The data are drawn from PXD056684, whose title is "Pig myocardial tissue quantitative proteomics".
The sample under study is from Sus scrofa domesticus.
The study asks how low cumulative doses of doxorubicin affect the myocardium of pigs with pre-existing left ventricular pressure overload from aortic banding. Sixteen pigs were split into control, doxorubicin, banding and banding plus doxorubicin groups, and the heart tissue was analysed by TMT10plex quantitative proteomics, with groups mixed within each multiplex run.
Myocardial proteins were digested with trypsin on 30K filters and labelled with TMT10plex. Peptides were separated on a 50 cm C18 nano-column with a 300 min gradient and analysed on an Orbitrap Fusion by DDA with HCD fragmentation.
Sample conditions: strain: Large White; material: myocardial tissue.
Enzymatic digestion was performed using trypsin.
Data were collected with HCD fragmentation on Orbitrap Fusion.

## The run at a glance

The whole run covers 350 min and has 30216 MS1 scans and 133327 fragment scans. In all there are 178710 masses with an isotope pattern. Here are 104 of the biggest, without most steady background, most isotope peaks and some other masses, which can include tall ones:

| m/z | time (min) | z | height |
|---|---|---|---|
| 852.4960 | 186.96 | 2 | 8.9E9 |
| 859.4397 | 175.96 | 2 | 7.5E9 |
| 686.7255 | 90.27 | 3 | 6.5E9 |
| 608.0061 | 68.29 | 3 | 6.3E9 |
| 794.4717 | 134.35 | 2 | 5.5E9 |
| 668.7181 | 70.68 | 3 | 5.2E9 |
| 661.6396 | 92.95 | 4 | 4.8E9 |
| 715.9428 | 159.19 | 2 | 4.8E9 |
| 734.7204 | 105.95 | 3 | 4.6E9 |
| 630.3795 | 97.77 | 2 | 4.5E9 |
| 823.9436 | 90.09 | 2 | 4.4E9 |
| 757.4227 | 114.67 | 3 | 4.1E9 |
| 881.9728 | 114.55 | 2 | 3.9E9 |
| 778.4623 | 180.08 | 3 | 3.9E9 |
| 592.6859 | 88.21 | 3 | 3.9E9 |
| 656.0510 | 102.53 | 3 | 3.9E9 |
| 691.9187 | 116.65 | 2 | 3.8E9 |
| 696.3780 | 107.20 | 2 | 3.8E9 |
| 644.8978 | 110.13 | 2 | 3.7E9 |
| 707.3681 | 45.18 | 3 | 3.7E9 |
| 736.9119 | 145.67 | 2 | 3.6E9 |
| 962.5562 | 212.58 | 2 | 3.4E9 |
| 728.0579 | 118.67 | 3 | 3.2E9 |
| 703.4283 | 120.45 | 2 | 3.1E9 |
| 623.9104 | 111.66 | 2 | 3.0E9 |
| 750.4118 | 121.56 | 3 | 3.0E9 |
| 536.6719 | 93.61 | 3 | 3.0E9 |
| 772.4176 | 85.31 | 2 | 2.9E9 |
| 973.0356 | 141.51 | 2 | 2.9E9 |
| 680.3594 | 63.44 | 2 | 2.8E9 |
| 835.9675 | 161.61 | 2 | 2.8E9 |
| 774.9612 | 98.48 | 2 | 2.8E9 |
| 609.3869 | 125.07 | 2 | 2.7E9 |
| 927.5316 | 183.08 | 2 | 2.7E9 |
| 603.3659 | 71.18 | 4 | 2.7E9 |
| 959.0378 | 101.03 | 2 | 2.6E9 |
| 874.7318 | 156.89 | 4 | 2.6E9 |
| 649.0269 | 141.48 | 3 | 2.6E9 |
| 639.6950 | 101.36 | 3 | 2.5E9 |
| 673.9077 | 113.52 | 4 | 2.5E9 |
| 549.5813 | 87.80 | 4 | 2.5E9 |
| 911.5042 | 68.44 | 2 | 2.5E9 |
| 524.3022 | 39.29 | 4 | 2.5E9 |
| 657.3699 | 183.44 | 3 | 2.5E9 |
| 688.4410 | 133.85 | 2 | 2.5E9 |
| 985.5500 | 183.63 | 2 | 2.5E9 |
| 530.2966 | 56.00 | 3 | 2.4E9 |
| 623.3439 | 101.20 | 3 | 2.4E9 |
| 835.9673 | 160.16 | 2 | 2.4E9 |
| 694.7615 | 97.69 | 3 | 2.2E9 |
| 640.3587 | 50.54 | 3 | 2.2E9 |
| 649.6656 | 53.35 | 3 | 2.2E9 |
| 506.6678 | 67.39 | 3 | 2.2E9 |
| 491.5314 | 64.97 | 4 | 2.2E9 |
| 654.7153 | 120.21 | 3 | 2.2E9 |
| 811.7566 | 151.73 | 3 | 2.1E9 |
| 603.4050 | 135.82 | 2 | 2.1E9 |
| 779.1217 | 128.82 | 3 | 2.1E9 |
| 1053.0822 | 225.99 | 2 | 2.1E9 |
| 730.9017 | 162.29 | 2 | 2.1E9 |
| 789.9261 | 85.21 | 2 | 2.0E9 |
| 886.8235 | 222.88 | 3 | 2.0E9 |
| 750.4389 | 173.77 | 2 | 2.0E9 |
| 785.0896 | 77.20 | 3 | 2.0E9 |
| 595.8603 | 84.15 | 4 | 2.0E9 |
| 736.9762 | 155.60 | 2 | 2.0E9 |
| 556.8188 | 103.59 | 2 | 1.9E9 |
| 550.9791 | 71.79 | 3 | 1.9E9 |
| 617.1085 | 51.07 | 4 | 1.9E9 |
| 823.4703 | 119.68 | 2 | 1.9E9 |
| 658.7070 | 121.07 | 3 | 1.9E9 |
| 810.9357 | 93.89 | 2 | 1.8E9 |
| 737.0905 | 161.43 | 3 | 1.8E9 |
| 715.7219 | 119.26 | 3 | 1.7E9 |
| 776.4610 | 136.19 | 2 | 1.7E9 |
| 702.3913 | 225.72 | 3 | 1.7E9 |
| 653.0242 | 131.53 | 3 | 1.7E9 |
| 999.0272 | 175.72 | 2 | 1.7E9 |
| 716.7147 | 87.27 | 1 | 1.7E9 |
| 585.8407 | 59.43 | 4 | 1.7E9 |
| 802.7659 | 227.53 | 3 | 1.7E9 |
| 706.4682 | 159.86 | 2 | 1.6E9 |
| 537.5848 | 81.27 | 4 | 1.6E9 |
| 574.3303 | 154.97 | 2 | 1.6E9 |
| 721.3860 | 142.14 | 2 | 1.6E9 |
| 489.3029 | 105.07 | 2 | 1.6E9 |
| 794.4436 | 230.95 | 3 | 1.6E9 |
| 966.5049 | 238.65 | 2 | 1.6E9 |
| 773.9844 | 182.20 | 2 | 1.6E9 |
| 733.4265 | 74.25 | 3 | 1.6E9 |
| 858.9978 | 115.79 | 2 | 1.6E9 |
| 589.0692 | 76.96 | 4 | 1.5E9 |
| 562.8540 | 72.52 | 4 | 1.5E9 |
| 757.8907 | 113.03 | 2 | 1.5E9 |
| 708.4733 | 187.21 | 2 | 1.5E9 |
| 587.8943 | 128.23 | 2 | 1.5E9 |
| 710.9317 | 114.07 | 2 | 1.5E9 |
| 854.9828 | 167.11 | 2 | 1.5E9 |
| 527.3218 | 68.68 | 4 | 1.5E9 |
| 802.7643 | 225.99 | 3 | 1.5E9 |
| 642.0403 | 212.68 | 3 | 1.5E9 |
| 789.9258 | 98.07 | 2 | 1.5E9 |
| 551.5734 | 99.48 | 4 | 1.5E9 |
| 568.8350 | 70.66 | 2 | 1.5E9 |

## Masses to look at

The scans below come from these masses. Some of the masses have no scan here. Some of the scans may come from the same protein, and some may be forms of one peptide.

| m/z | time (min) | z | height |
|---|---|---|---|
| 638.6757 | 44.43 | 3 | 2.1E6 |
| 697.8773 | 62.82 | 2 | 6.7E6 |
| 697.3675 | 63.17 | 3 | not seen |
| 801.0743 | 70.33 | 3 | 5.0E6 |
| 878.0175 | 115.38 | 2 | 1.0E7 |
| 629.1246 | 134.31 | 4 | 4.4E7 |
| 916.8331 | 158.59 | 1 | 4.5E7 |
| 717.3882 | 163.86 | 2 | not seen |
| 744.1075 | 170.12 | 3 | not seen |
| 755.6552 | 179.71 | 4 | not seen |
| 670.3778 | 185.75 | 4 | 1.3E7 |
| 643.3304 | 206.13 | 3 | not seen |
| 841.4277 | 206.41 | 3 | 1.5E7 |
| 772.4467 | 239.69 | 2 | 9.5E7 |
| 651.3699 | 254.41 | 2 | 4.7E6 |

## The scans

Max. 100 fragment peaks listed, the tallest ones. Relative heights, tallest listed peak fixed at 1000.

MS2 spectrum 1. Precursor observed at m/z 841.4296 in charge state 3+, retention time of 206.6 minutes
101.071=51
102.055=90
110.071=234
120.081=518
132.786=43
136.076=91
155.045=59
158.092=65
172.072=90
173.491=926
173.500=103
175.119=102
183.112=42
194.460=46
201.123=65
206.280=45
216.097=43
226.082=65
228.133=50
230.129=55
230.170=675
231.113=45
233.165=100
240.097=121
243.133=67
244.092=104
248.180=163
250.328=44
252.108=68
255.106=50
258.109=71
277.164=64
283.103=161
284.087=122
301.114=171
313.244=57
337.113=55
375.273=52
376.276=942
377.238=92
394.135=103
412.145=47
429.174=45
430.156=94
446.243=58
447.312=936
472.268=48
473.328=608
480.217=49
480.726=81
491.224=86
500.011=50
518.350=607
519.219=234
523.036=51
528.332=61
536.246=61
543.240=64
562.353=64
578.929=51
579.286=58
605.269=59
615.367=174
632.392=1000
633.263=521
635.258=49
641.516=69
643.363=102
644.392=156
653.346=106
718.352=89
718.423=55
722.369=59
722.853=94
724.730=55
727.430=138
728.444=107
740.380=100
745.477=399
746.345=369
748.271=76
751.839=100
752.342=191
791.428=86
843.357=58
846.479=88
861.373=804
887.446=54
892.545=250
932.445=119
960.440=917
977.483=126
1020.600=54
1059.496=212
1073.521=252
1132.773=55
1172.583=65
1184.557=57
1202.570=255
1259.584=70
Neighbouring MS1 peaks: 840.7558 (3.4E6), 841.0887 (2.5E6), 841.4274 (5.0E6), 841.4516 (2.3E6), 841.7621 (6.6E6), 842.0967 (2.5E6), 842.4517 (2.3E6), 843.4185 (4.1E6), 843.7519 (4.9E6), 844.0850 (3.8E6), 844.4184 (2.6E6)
Suggested sequence: none found

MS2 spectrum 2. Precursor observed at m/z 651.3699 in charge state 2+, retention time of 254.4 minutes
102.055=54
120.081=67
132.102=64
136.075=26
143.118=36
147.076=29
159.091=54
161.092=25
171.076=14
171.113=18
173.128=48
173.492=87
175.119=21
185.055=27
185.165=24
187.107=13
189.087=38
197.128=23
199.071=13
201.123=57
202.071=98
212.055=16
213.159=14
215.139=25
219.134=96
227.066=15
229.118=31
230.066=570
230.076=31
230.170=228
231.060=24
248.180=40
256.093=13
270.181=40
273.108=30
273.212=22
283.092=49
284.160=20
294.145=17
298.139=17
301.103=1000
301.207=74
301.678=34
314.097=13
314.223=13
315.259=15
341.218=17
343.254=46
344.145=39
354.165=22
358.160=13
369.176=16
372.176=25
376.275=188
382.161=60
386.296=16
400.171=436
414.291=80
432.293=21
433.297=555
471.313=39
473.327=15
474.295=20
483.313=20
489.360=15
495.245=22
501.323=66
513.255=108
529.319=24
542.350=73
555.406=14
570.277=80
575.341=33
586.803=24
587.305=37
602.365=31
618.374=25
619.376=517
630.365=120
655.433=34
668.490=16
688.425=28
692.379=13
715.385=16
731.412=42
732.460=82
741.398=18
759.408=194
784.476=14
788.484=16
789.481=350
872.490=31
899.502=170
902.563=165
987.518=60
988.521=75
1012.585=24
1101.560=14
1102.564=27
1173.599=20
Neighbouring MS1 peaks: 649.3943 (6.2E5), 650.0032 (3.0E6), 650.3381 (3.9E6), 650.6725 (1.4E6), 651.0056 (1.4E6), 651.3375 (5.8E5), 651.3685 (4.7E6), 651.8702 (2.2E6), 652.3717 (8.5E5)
Suggested sequence: not identified

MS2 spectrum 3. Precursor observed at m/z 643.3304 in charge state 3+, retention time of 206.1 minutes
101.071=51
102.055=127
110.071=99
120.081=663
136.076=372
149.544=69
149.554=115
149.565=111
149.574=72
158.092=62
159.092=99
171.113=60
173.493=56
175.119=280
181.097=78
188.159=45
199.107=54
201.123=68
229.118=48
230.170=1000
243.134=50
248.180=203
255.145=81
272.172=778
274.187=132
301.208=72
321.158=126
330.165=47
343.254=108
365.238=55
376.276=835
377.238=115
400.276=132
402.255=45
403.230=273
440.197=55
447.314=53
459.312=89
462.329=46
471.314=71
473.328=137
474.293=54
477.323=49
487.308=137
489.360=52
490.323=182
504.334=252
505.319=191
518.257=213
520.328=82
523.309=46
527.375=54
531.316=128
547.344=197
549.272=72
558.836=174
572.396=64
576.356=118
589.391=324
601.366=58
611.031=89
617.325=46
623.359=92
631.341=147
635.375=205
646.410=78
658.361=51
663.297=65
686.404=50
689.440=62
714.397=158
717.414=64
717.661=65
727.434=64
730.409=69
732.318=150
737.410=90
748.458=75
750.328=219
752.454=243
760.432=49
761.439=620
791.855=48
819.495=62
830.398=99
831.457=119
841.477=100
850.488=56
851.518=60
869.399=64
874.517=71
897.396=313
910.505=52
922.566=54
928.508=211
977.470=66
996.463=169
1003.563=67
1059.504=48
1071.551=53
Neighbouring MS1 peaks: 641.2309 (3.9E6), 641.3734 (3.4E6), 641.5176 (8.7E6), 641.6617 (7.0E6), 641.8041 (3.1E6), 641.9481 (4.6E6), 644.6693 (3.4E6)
Suggested sequence: [+229.1629]-FLVYVANFDENDPR [99%]
Fragment annotation: {"y1 +R": 175.119, "y2 +P": 272.172, "b1 +[+229.1629]-F": 377.238, "b2 +L": 490.323, "b3 +V": 589.391, "b4 +Y": 752.454, "b5 +V": 851.518, "b6 +A": 922.566, "y1-NH3": 158.092, "y2-NH3": 255.145, "a2": 462.329, "E immonium": 102.055, "F immonium": 120.081, "Y immonium": 136.076, "intact tag": 230.170}
Likely also present: [+229.1629]-ESGC[+57.0215]SFVLALMQK[+229.1629], charge 3, m/z 643.35; its peaks: y1 376.276, y2 504.334, y3 635.375, b4 663.297, y4 748.458, b5 750.328, y5 819.495, b6 897.396, b7 996.463

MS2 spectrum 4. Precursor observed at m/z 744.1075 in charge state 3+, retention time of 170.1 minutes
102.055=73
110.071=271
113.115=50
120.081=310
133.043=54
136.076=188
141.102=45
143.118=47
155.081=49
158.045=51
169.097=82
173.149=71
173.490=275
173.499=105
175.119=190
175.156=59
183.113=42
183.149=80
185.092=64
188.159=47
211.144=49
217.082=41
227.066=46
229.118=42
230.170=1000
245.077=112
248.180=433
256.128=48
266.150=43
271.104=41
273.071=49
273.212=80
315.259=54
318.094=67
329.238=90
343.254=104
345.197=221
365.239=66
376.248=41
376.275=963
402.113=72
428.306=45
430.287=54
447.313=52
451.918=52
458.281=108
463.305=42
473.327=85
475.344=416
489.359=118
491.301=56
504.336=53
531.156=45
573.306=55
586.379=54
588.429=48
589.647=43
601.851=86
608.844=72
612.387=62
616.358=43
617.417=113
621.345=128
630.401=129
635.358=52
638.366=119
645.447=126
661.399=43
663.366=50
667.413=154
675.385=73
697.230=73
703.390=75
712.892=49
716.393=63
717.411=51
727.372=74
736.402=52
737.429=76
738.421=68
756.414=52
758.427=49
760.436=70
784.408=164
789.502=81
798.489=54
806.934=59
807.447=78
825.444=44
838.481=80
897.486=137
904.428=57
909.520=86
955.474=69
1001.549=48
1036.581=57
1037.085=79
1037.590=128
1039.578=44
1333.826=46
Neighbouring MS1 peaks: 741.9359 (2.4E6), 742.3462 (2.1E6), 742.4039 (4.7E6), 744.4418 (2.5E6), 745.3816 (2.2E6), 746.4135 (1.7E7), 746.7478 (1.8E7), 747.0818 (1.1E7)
Suggested sequence: [+229.1629]-DIYYLPFK[+229.1629]DQLK[+229.1629] [99%]
Fragment annotation: {"y1 +K[+229.1629]": 376.275, "y2 +L": 489.359, "y3 +Q": 617.417, "y7": 1333.826, "y7²⁺": 667.413, "b1 +[+229.1629]-D": 345.197, "b2 +I": 458.281, "b3 +Y": 621.345, "b4 +Y": 784.408, "b5 +L": 897.486, "b9²⁺": 807.447, "a2": 430.287, "a4": 756.414, "int PFK[+229.1629]D": 717.411, "F immonium": 120.081, "Y immonium": 136.076, "intact tag": 230.170}

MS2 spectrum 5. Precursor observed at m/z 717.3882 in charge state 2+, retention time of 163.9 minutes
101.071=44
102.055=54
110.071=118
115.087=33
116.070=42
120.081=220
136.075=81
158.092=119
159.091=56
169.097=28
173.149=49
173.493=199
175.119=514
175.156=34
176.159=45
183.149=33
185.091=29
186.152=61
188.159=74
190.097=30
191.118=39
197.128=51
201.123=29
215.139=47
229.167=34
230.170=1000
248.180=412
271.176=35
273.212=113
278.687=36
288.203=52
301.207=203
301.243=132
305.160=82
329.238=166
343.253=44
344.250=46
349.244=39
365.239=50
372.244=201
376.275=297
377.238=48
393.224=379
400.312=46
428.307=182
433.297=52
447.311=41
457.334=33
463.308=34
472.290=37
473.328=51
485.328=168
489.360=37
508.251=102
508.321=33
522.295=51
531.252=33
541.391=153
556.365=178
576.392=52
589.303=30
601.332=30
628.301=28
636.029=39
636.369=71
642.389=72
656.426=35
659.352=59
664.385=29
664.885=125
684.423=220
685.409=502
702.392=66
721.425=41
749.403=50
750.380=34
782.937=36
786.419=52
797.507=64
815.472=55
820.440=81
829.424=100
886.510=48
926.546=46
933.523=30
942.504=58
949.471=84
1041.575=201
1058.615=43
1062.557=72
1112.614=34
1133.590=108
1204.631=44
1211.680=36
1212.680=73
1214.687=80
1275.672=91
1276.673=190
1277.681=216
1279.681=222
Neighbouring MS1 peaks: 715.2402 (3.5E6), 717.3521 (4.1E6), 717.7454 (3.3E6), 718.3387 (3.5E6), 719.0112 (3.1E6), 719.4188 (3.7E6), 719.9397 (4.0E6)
Suggested sequence: unassigned
Several fragments fit a peptide of similar m/z: [+229.1629]-AALAQLEDAFR, charge 2, m/z 717.40; its peaks: y1 175.119, b2 372.244, y3 393.224, b3 485.328, y4 508.251, b4 556.365, b5 684.423, y6 750.380, b6 797.507, b7 926.546, y8 949.471, b8 1041.575, y9 1062.557, b9 1112.614, y10 1133.590

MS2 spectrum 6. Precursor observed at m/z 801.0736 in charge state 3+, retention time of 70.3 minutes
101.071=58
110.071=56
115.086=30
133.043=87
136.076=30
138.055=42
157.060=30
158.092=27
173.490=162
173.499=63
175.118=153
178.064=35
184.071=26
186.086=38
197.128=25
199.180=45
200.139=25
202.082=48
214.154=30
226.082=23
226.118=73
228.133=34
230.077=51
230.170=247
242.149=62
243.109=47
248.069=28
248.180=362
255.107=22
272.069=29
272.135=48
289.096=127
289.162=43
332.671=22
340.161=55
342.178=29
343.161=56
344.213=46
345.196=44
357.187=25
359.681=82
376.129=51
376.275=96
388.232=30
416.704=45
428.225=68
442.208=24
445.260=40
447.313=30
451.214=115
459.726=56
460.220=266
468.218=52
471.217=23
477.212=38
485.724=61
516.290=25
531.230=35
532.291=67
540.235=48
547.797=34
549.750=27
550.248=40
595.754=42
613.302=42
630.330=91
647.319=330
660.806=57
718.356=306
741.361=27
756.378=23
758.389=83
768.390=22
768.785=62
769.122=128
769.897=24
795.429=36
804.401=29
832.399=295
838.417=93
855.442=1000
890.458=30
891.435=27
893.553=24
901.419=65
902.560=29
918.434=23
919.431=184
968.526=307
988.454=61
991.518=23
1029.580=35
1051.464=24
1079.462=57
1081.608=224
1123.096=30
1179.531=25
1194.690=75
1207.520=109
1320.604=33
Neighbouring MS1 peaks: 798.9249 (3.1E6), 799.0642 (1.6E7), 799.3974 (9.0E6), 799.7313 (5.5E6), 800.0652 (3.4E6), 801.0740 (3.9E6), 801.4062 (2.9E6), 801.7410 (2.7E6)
Suggested sequence: [+229.1629]-NTSDANSC[+57.0215]QIIIPQNQVNR [99%]
Fragment annotation: {"y1 +R": 175.118, "y2 +N": 289.162, "y3 +V": 388.232, "y4 +Q": 516.290, "y5 +N": 630.330, "y6 +Q": 758.389, "y7 +P": 855.442, "y7²⁺": 428.225, "y8 +I": 968.526, "y9 +I": 1081.608, "y10 +I": 1194.690, "b1 +[+229.1629]-N": 344.213, "b2 +T": 445.260, "b3 +S": 532.291, "b4 +D": 647.319, "b5 +A": 718.356, "b6 +N": 832.399, "b7 +S": 919.431, "b8 +C[+57.0215]": 1079.462, "b9 +Q": 1207.520, "b10 +I": 1320.604, "y1-NH3": 158.092, "y2-NH3": 272.135, "y5-NH3": 613.302, "y6-NH3": 741.361, "y7-NH3": 838.417, "b7-H2O": 901.419, "a6": 804.401, "a7": 891.435, "a8": 1051.464, "a9": 1179.531, "int NS-H2O": 184.071, "int AN": 186.086, "int QV-CO": 200.139, "int NS": 202.082, "int QI-CO": 214.154, "int PQ": 226.118, "int QV": 228.133, "int QI": 242.149, "int QN": 243.109, "int SC[+57.0215]": 248.069, "int C[+57.0215]Q": 289.096, "int PQN": 340.161, "int NQV": 342.178, "int SC[+57.0215]Q": 376.129, "int PQNQ": 468.218, "Q immonium": 101.071, "C(cam) immonium": 133.043, "intact tag": 230.170}

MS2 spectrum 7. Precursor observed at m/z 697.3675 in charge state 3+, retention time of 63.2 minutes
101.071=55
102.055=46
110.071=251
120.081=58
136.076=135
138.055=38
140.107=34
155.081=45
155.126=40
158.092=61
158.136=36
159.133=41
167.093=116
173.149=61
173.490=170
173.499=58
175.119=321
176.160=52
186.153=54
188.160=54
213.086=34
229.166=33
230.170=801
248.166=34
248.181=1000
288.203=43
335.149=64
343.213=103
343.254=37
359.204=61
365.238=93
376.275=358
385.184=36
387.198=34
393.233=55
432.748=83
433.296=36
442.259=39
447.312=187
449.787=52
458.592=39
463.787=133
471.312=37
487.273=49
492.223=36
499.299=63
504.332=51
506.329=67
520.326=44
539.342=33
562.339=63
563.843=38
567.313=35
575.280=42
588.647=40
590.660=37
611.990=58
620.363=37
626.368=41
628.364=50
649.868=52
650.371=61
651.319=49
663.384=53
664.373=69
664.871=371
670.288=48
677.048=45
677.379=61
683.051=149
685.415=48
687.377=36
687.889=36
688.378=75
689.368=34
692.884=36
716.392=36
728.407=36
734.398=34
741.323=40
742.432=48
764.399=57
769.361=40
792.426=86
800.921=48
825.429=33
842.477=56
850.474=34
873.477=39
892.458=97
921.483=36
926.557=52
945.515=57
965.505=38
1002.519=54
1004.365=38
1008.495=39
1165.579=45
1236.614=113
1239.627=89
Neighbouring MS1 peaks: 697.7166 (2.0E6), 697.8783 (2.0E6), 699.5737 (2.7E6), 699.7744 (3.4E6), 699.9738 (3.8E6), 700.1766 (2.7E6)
Suggested sequence: [+229.1629]-YEELQVTAGRHGDDLR with an M+2 precursor [45%]; else something unlisted [55%]
Fragment annotation: {"y1 +R": 175.119, "y2 +L": 288.203, "y5 +GDD": 575.280, "b1 +[+229.1629]-Y": 393.233, "b3 +EE": 651.319, "b4 +L": 764.399, "b5 +Q": 892.458, "y1-NH3": 158.092, "a1": 365.238, "Q immonium": 101.071, "E immonium": 102.055, "H immonium": 110.071, "Y immonium": 136.076, "intact tag": 230.170}

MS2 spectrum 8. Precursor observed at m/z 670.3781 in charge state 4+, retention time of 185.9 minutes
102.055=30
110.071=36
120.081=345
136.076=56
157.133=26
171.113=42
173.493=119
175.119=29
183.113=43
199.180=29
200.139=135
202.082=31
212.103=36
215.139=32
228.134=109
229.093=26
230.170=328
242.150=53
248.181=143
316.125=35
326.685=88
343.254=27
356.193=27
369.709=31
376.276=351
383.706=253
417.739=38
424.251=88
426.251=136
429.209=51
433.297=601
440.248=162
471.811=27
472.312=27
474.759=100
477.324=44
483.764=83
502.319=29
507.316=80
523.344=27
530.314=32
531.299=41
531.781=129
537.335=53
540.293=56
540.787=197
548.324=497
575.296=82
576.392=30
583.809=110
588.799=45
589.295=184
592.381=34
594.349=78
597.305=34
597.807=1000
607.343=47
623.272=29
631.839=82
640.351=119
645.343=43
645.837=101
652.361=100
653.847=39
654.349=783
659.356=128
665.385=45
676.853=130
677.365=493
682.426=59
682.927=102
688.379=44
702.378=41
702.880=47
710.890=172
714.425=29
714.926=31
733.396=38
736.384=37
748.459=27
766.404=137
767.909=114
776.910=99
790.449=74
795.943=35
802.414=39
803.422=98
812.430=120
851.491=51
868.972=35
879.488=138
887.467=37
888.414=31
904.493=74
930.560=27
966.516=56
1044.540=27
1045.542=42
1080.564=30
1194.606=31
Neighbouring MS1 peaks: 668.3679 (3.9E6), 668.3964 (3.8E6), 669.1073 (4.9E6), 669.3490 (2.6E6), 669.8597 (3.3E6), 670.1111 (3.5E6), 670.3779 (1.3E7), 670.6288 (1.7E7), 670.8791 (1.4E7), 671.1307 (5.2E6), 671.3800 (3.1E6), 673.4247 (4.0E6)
Suggested sequence: [+229.1629]-GHLDNISNNLLIGAINIENGK[+229.1629] with an M+1 precursor [90%]
Fragment annotation: {"y1 +K[+229.1629]": 376.276, "y2 +G": 433.297, "b2 +[+229.1629]-GH": 424.251, "b3 +L": 537.335, "b4 +D": 652.361, "b4²⁺": 326.685, "b5 +N": 766.404, "b5²⁺": 383.706, "b6 +I": 879.488, "b6²⁺": 440.248, "b7 +S": 966.516, "b7²⁺": 483.764, "b8 +N": 1080.564, "b8²⁺": 540.787, "b9 +N": 1194.606, "b9²⁺": 597.807, "b10²⁺ +L": 654.349, "b11²⁺ +L": 710.890, "b13²⁺ +IG": 795.943, "y3-NH3": 530.314, "y4-NH3": 659.356, "b7-H2O²⁺": 474.759, "b8-H2O²⁺": 531.781, "b9-H2O²⁺": 588.799, "b9-NH3²⁺": 589.295, "b10-H2O²⁺": 645.343, "b10-NH3²⁺": 645.837, "b11-NH3²⁺": 702.378, "a6": 851.491, "int IG": 171.113, "int NI-CO": 200.139, "int SN": 202.082, "int NI": 228.134, "int NN": 229.093, "int IGA": 242.150, "int SNN": 316.125, "int GAIN": 356.193, "int NISN": 429.209, "E immonium": 102.055, "H immonium": 110.071, "intact tag": 230.170, "b11-NH3²⁺ 13C": 702.880}

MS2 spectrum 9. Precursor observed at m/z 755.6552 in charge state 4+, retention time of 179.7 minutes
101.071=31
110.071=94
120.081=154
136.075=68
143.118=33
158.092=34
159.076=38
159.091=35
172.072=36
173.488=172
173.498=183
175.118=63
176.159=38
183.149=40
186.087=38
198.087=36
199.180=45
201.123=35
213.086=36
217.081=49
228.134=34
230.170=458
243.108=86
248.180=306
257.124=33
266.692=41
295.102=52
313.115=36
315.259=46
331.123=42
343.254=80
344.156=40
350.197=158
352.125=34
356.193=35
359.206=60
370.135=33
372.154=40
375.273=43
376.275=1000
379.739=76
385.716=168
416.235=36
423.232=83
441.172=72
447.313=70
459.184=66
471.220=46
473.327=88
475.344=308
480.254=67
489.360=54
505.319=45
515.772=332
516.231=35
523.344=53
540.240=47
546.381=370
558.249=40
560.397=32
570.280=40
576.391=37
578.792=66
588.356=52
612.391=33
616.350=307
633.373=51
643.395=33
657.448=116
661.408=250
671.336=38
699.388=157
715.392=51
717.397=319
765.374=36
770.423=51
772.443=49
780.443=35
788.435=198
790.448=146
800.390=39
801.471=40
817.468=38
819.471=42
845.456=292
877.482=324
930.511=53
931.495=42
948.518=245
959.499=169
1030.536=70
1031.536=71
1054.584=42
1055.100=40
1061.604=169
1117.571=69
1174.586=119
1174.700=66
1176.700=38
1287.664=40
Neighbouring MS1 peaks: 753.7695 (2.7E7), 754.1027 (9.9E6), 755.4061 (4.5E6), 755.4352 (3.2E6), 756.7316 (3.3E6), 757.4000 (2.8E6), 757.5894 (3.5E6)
Suggested sequence: unidentified

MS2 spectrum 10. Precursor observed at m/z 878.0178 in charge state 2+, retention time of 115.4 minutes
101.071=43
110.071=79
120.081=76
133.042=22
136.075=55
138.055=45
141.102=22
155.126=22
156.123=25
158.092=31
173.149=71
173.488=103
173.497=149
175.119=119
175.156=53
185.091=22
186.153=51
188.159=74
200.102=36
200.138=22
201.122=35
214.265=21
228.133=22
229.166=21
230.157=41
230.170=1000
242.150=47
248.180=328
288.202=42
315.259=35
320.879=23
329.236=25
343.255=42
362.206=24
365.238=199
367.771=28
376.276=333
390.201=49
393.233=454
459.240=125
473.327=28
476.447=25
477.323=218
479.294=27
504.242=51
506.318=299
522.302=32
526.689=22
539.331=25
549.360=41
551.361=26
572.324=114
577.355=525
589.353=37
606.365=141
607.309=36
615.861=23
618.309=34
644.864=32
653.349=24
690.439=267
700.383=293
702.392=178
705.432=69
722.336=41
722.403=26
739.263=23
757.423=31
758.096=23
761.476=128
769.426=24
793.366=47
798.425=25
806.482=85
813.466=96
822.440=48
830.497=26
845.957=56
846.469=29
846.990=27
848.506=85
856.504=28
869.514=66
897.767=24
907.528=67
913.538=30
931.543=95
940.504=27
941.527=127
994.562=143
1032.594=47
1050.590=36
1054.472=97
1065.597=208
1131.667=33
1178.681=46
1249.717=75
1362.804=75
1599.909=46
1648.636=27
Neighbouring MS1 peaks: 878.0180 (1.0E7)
Suggested sequence: [+229.1629]-YIAIASTTVETK[+229.1629] [99%]
Fragment annotation: {"y1 +K[+229.1629]": 376.276, "y2 +T": 477.323, "y3 +E": 606.365, "y4 +V": 705.432, "y5 +T": 806.482, "y6 +T": 907.528, "y7 +S": 994.562, "y8 +A": 1065.597, "y9 +I": 1178.681, "y10 +A": 1249.717, "y11 +I": 1362.804, "b1 +[+229.1629]-Y": 393.233, "b2 +I": 506.318, "b3 +A": 577.355, "b4 +I": 690.439, "b5 +A": 761.476, "b6 +S": 848.506, "b6-H2O": 830.497, "b7-H2O": 931.543, "b8-H2O": 1032.594, "b9-H2O": 1131.667, "a1": 365.238, "a3": 549.360, "int TV": 201.122, "Y immonium": 136.075, "intact tag": 230.170}

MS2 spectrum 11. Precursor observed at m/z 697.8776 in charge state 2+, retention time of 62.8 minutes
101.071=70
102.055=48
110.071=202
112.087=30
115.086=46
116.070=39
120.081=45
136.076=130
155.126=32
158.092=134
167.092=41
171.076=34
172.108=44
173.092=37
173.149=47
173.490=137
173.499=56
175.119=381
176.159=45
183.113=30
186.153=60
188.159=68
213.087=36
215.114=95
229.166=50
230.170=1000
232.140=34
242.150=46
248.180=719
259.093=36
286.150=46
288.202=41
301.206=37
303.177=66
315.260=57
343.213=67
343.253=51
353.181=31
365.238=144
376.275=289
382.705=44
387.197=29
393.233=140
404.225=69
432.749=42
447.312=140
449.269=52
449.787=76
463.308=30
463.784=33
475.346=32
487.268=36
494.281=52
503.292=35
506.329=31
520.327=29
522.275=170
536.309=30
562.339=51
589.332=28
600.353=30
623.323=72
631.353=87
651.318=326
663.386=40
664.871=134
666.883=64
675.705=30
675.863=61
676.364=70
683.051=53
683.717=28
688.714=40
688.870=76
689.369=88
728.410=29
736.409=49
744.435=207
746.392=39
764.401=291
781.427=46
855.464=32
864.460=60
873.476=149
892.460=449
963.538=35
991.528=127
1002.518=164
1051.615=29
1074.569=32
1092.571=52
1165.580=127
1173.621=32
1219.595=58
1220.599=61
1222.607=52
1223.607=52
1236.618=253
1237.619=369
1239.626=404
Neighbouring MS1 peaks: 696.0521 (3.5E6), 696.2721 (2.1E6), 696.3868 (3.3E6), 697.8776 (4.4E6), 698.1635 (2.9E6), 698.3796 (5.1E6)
Suggested sequence: [+229.1629]-YEELQVTAGR [99%]
Fragment annotation: {"y1 +R": 175.119, "y2 +G": 232.140, "y3 +A": 303.177, "y4 +T": 404.225, "y5 +V": 503.292, "y6 +Q": 631.353, "y7 +L": 744.435, "y8 +E": 873.476, "y9 +E": 1002.518, "b1 +[+229.1629]-Y": 393.233, "b2 +E": 522.275, "b3 +E": 651.318, "b4 +L": 764.401, "b5 +Q": 892.460, "b6 +V": 991.528, "b7 +T": 1092.571, "y1-NH3": 158.092, "y2-NH3": 215.114, "y3-NH3": 286.150, "y4-NH3": 387.197, "y8-H2O": 855.464, "b4-H2O": 746.392, "b7-H2O": 1074.569, "a1": 365.238, "a2": 494.281, "a3": 623.323, "a4": 736.409, "a5": 864.460, "a6": 963.538, "p-H2O²⁺": 688.870, "p-NH3²⁺": 689.369, "Q immonium": 101.071, "E immonium": 102.055, "R-NH3 immonium": 112.087, "Y immonium": 136.076, "intact tag": 230.170}

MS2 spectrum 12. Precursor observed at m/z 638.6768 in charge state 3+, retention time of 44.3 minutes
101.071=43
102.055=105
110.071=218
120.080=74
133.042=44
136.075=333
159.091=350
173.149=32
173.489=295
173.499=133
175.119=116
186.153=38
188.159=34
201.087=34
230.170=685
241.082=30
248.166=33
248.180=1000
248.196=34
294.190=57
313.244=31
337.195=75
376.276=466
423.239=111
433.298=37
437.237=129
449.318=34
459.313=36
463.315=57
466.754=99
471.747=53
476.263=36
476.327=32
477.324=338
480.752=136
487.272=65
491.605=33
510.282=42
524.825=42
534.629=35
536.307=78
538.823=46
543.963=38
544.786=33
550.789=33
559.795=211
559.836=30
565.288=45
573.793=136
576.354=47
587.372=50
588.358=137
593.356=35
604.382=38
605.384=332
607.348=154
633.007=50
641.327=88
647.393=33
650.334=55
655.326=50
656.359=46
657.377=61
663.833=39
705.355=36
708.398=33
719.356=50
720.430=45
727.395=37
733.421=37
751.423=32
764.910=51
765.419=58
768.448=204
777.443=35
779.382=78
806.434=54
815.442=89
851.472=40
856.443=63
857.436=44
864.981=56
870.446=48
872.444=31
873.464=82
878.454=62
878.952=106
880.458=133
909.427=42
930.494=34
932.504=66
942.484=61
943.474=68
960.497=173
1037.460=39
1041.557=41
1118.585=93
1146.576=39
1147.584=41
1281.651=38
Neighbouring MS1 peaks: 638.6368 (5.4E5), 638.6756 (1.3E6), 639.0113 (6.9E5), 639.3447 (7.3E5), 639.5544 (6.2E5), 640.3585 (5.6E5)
Suggested sequence: [+229.1629]-SRAEAESWYQTK[+229.1629] [99%]
Fragment annotation: {"y1 +K[+229.1629]": 376.276, "y2 +T": 477.324, "y3 +Q": 605.384, "y4 +Y": 768.448, "y6 +SW": 1041.557, "b4²⁺": 337.195, "b6 +AE": 873.464, "b6²⁺": 437.237, "b7 +S": 960.497, "b7²⁺": 480.752, "b8 +W": 1146.576, "b8²⁺": 573.793, "b9²⁺ +Y": 655.326, "b10²⁺ +Q": 719.356, "y2-H2O": 459.313, "y3-H2O": 587.372, "y3-NH3": 588.358, "y3-H2O²⁺": 294.190, "y4-NH3": 751.423, "b4-NH3": 656.359, "b5-NH3": 727.395, "b6-NH3": 856.443, "b7-H2O": 942.484, "b7-NH3": 943.474, "b7-H2O²⁺": 471.747, "a7": 932.504, "a8": 1118.585, "p-NH3³⁺": 633.007, "Q immonium": 101.071, "E immonium": 102.055, "Y immonium": 136.075, "W immonium": 159.091, "intact tag": 230.170, "b8 13C": 1147.584}

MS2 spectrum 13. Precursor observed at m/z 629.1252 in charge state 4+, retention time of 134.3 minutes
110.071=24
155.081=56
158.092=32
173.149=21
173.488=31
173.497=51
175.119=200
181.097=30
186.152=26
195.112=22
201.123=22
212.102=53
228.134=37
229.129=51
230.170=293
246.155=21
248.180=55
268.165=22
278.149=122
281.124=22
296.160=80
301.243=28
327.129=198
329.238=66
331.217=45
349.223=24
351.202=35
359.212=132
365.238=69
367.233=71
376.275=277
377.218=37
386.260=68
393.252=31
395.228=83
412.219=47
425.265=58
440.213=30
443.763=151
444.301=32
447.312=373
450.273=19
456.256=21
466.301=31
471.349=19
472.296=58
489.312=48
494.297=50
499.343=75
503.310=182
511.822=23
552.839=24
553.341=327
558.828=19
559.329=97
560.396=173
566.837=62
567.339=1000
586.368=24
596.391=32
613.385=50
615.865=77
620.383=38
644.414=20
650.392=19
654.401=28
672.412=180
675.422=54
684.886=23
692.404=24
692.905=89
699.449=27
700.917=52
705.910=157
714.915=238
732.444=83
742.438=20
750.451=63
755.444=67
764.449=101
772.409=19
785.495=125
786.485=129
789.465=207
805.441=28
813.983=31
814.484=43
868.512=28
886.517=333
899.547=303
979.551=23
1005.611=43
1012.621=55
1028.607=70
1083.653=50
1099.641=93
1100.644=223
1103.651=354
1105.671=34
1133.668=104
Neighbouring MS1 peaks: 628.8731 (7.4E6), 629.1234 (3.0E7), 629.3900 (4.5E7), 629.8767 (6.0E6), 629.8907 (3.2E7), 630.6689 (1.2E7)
Suggested sequence: [+229.1629]-ELVK[+229.1629]RNSELSEALQVLAR [90%]
Fragment annotation: {"y1 +R": 175.119, "y2 +A": 246.155, "y5 +QVL": 586.368, "y6 +L": 699.449, "y8²⁺ +EA": 450.273, "y10 +LS": 1099.641, "b1 +[+229.1629]-E": 359.212, "b2 +L": 472.296, "b14²⁺": 1028.607, "y1-NH3": 158.092, "y2-NH3": 229.129, "a1": 331.217, "a2": 444.301, "intact tag": 230.170}
Likely also present: [+229.1629]-EISILNIAR, charge 2, m/z 629.39; its peaks: b3 559.329, b4 672.412, b5 785.495, y7 786.485, b7 1012.621, b8 1083.653

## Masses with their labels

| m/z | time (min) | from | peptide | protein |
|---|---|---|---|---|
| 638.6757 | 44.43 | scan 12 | [+229.1629]-SRAEAESWYQTK[+229.1629] | KRT6A of Homo sapiens (or a close relative), a contaminant |
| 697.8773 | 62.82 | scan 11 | [+229.1629]-YEELQVTAGR | KRT6A of Homo sapiens (or a close relative), a contaminant |
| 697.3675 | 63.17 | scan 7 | [+229.1629]-YEELQVTAGRHGDDLR with an M+2 precursor (only a guess) | KRT6A of Homo sapiens (or a close relative), a contaminant, if the peptide is right |
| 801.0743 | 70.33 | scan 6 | [+229.1629]-NTSDANSC[+57.0215]QIIIPQNQVNR | GDI2 |
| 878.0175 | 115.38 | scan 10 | [+229.1629]-YIAIASTTVETK[+229.1629] | GDI2 |
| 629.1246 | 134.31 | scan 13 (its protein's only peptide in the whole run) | [+229.1629]-ELVK[+229.1629]RNSELSEALQVLAR | RIMS-binding protein 3A-like (A0A8D1FRJ8) (rests on one peptide) |
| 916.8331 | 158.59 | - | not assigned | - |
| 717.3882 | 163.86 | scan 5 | not assigned | - |
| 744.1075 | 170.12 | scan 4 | [+229.1629]-DIYYLPFK[+229.1629]DQLK[+229.1629] | von Willebrand factor A domain-containing protein 8 (A0A8D1FMQ3) |
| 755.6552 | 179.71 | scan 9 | not assigned | - |
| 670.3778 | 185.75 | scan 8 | [+229.1629]-GHLDNISNNLLIGAINIENGK[+229.1629] with an M+1 precursor | a variant or close relative of ACO2 |
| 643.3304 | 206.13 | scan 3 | [+229.1629]-FLVYVANFDENDPR | GDI2 |
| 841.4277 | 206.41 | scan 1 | not assigned | - |
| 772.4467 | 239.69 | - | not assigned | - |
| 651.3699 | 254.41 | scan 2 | not assigned | - |

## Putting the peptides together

- Scans 3, 6 and 10: 3 peptides of Rab GDP dissociation inhibitor beta (GDI2, Q6Q7J2). These scans cover residues 143-156, 310-328 and 349-360 of its 445 residues.
- Scans 11 and 12: 2 peptides of Keratin, type II cytoskeletal 6A (KRT6A, P02538, Homo sapiens), a common contaminant. These scans cover residues 348-369 of its 564 residues. Scan 7 may belong here too.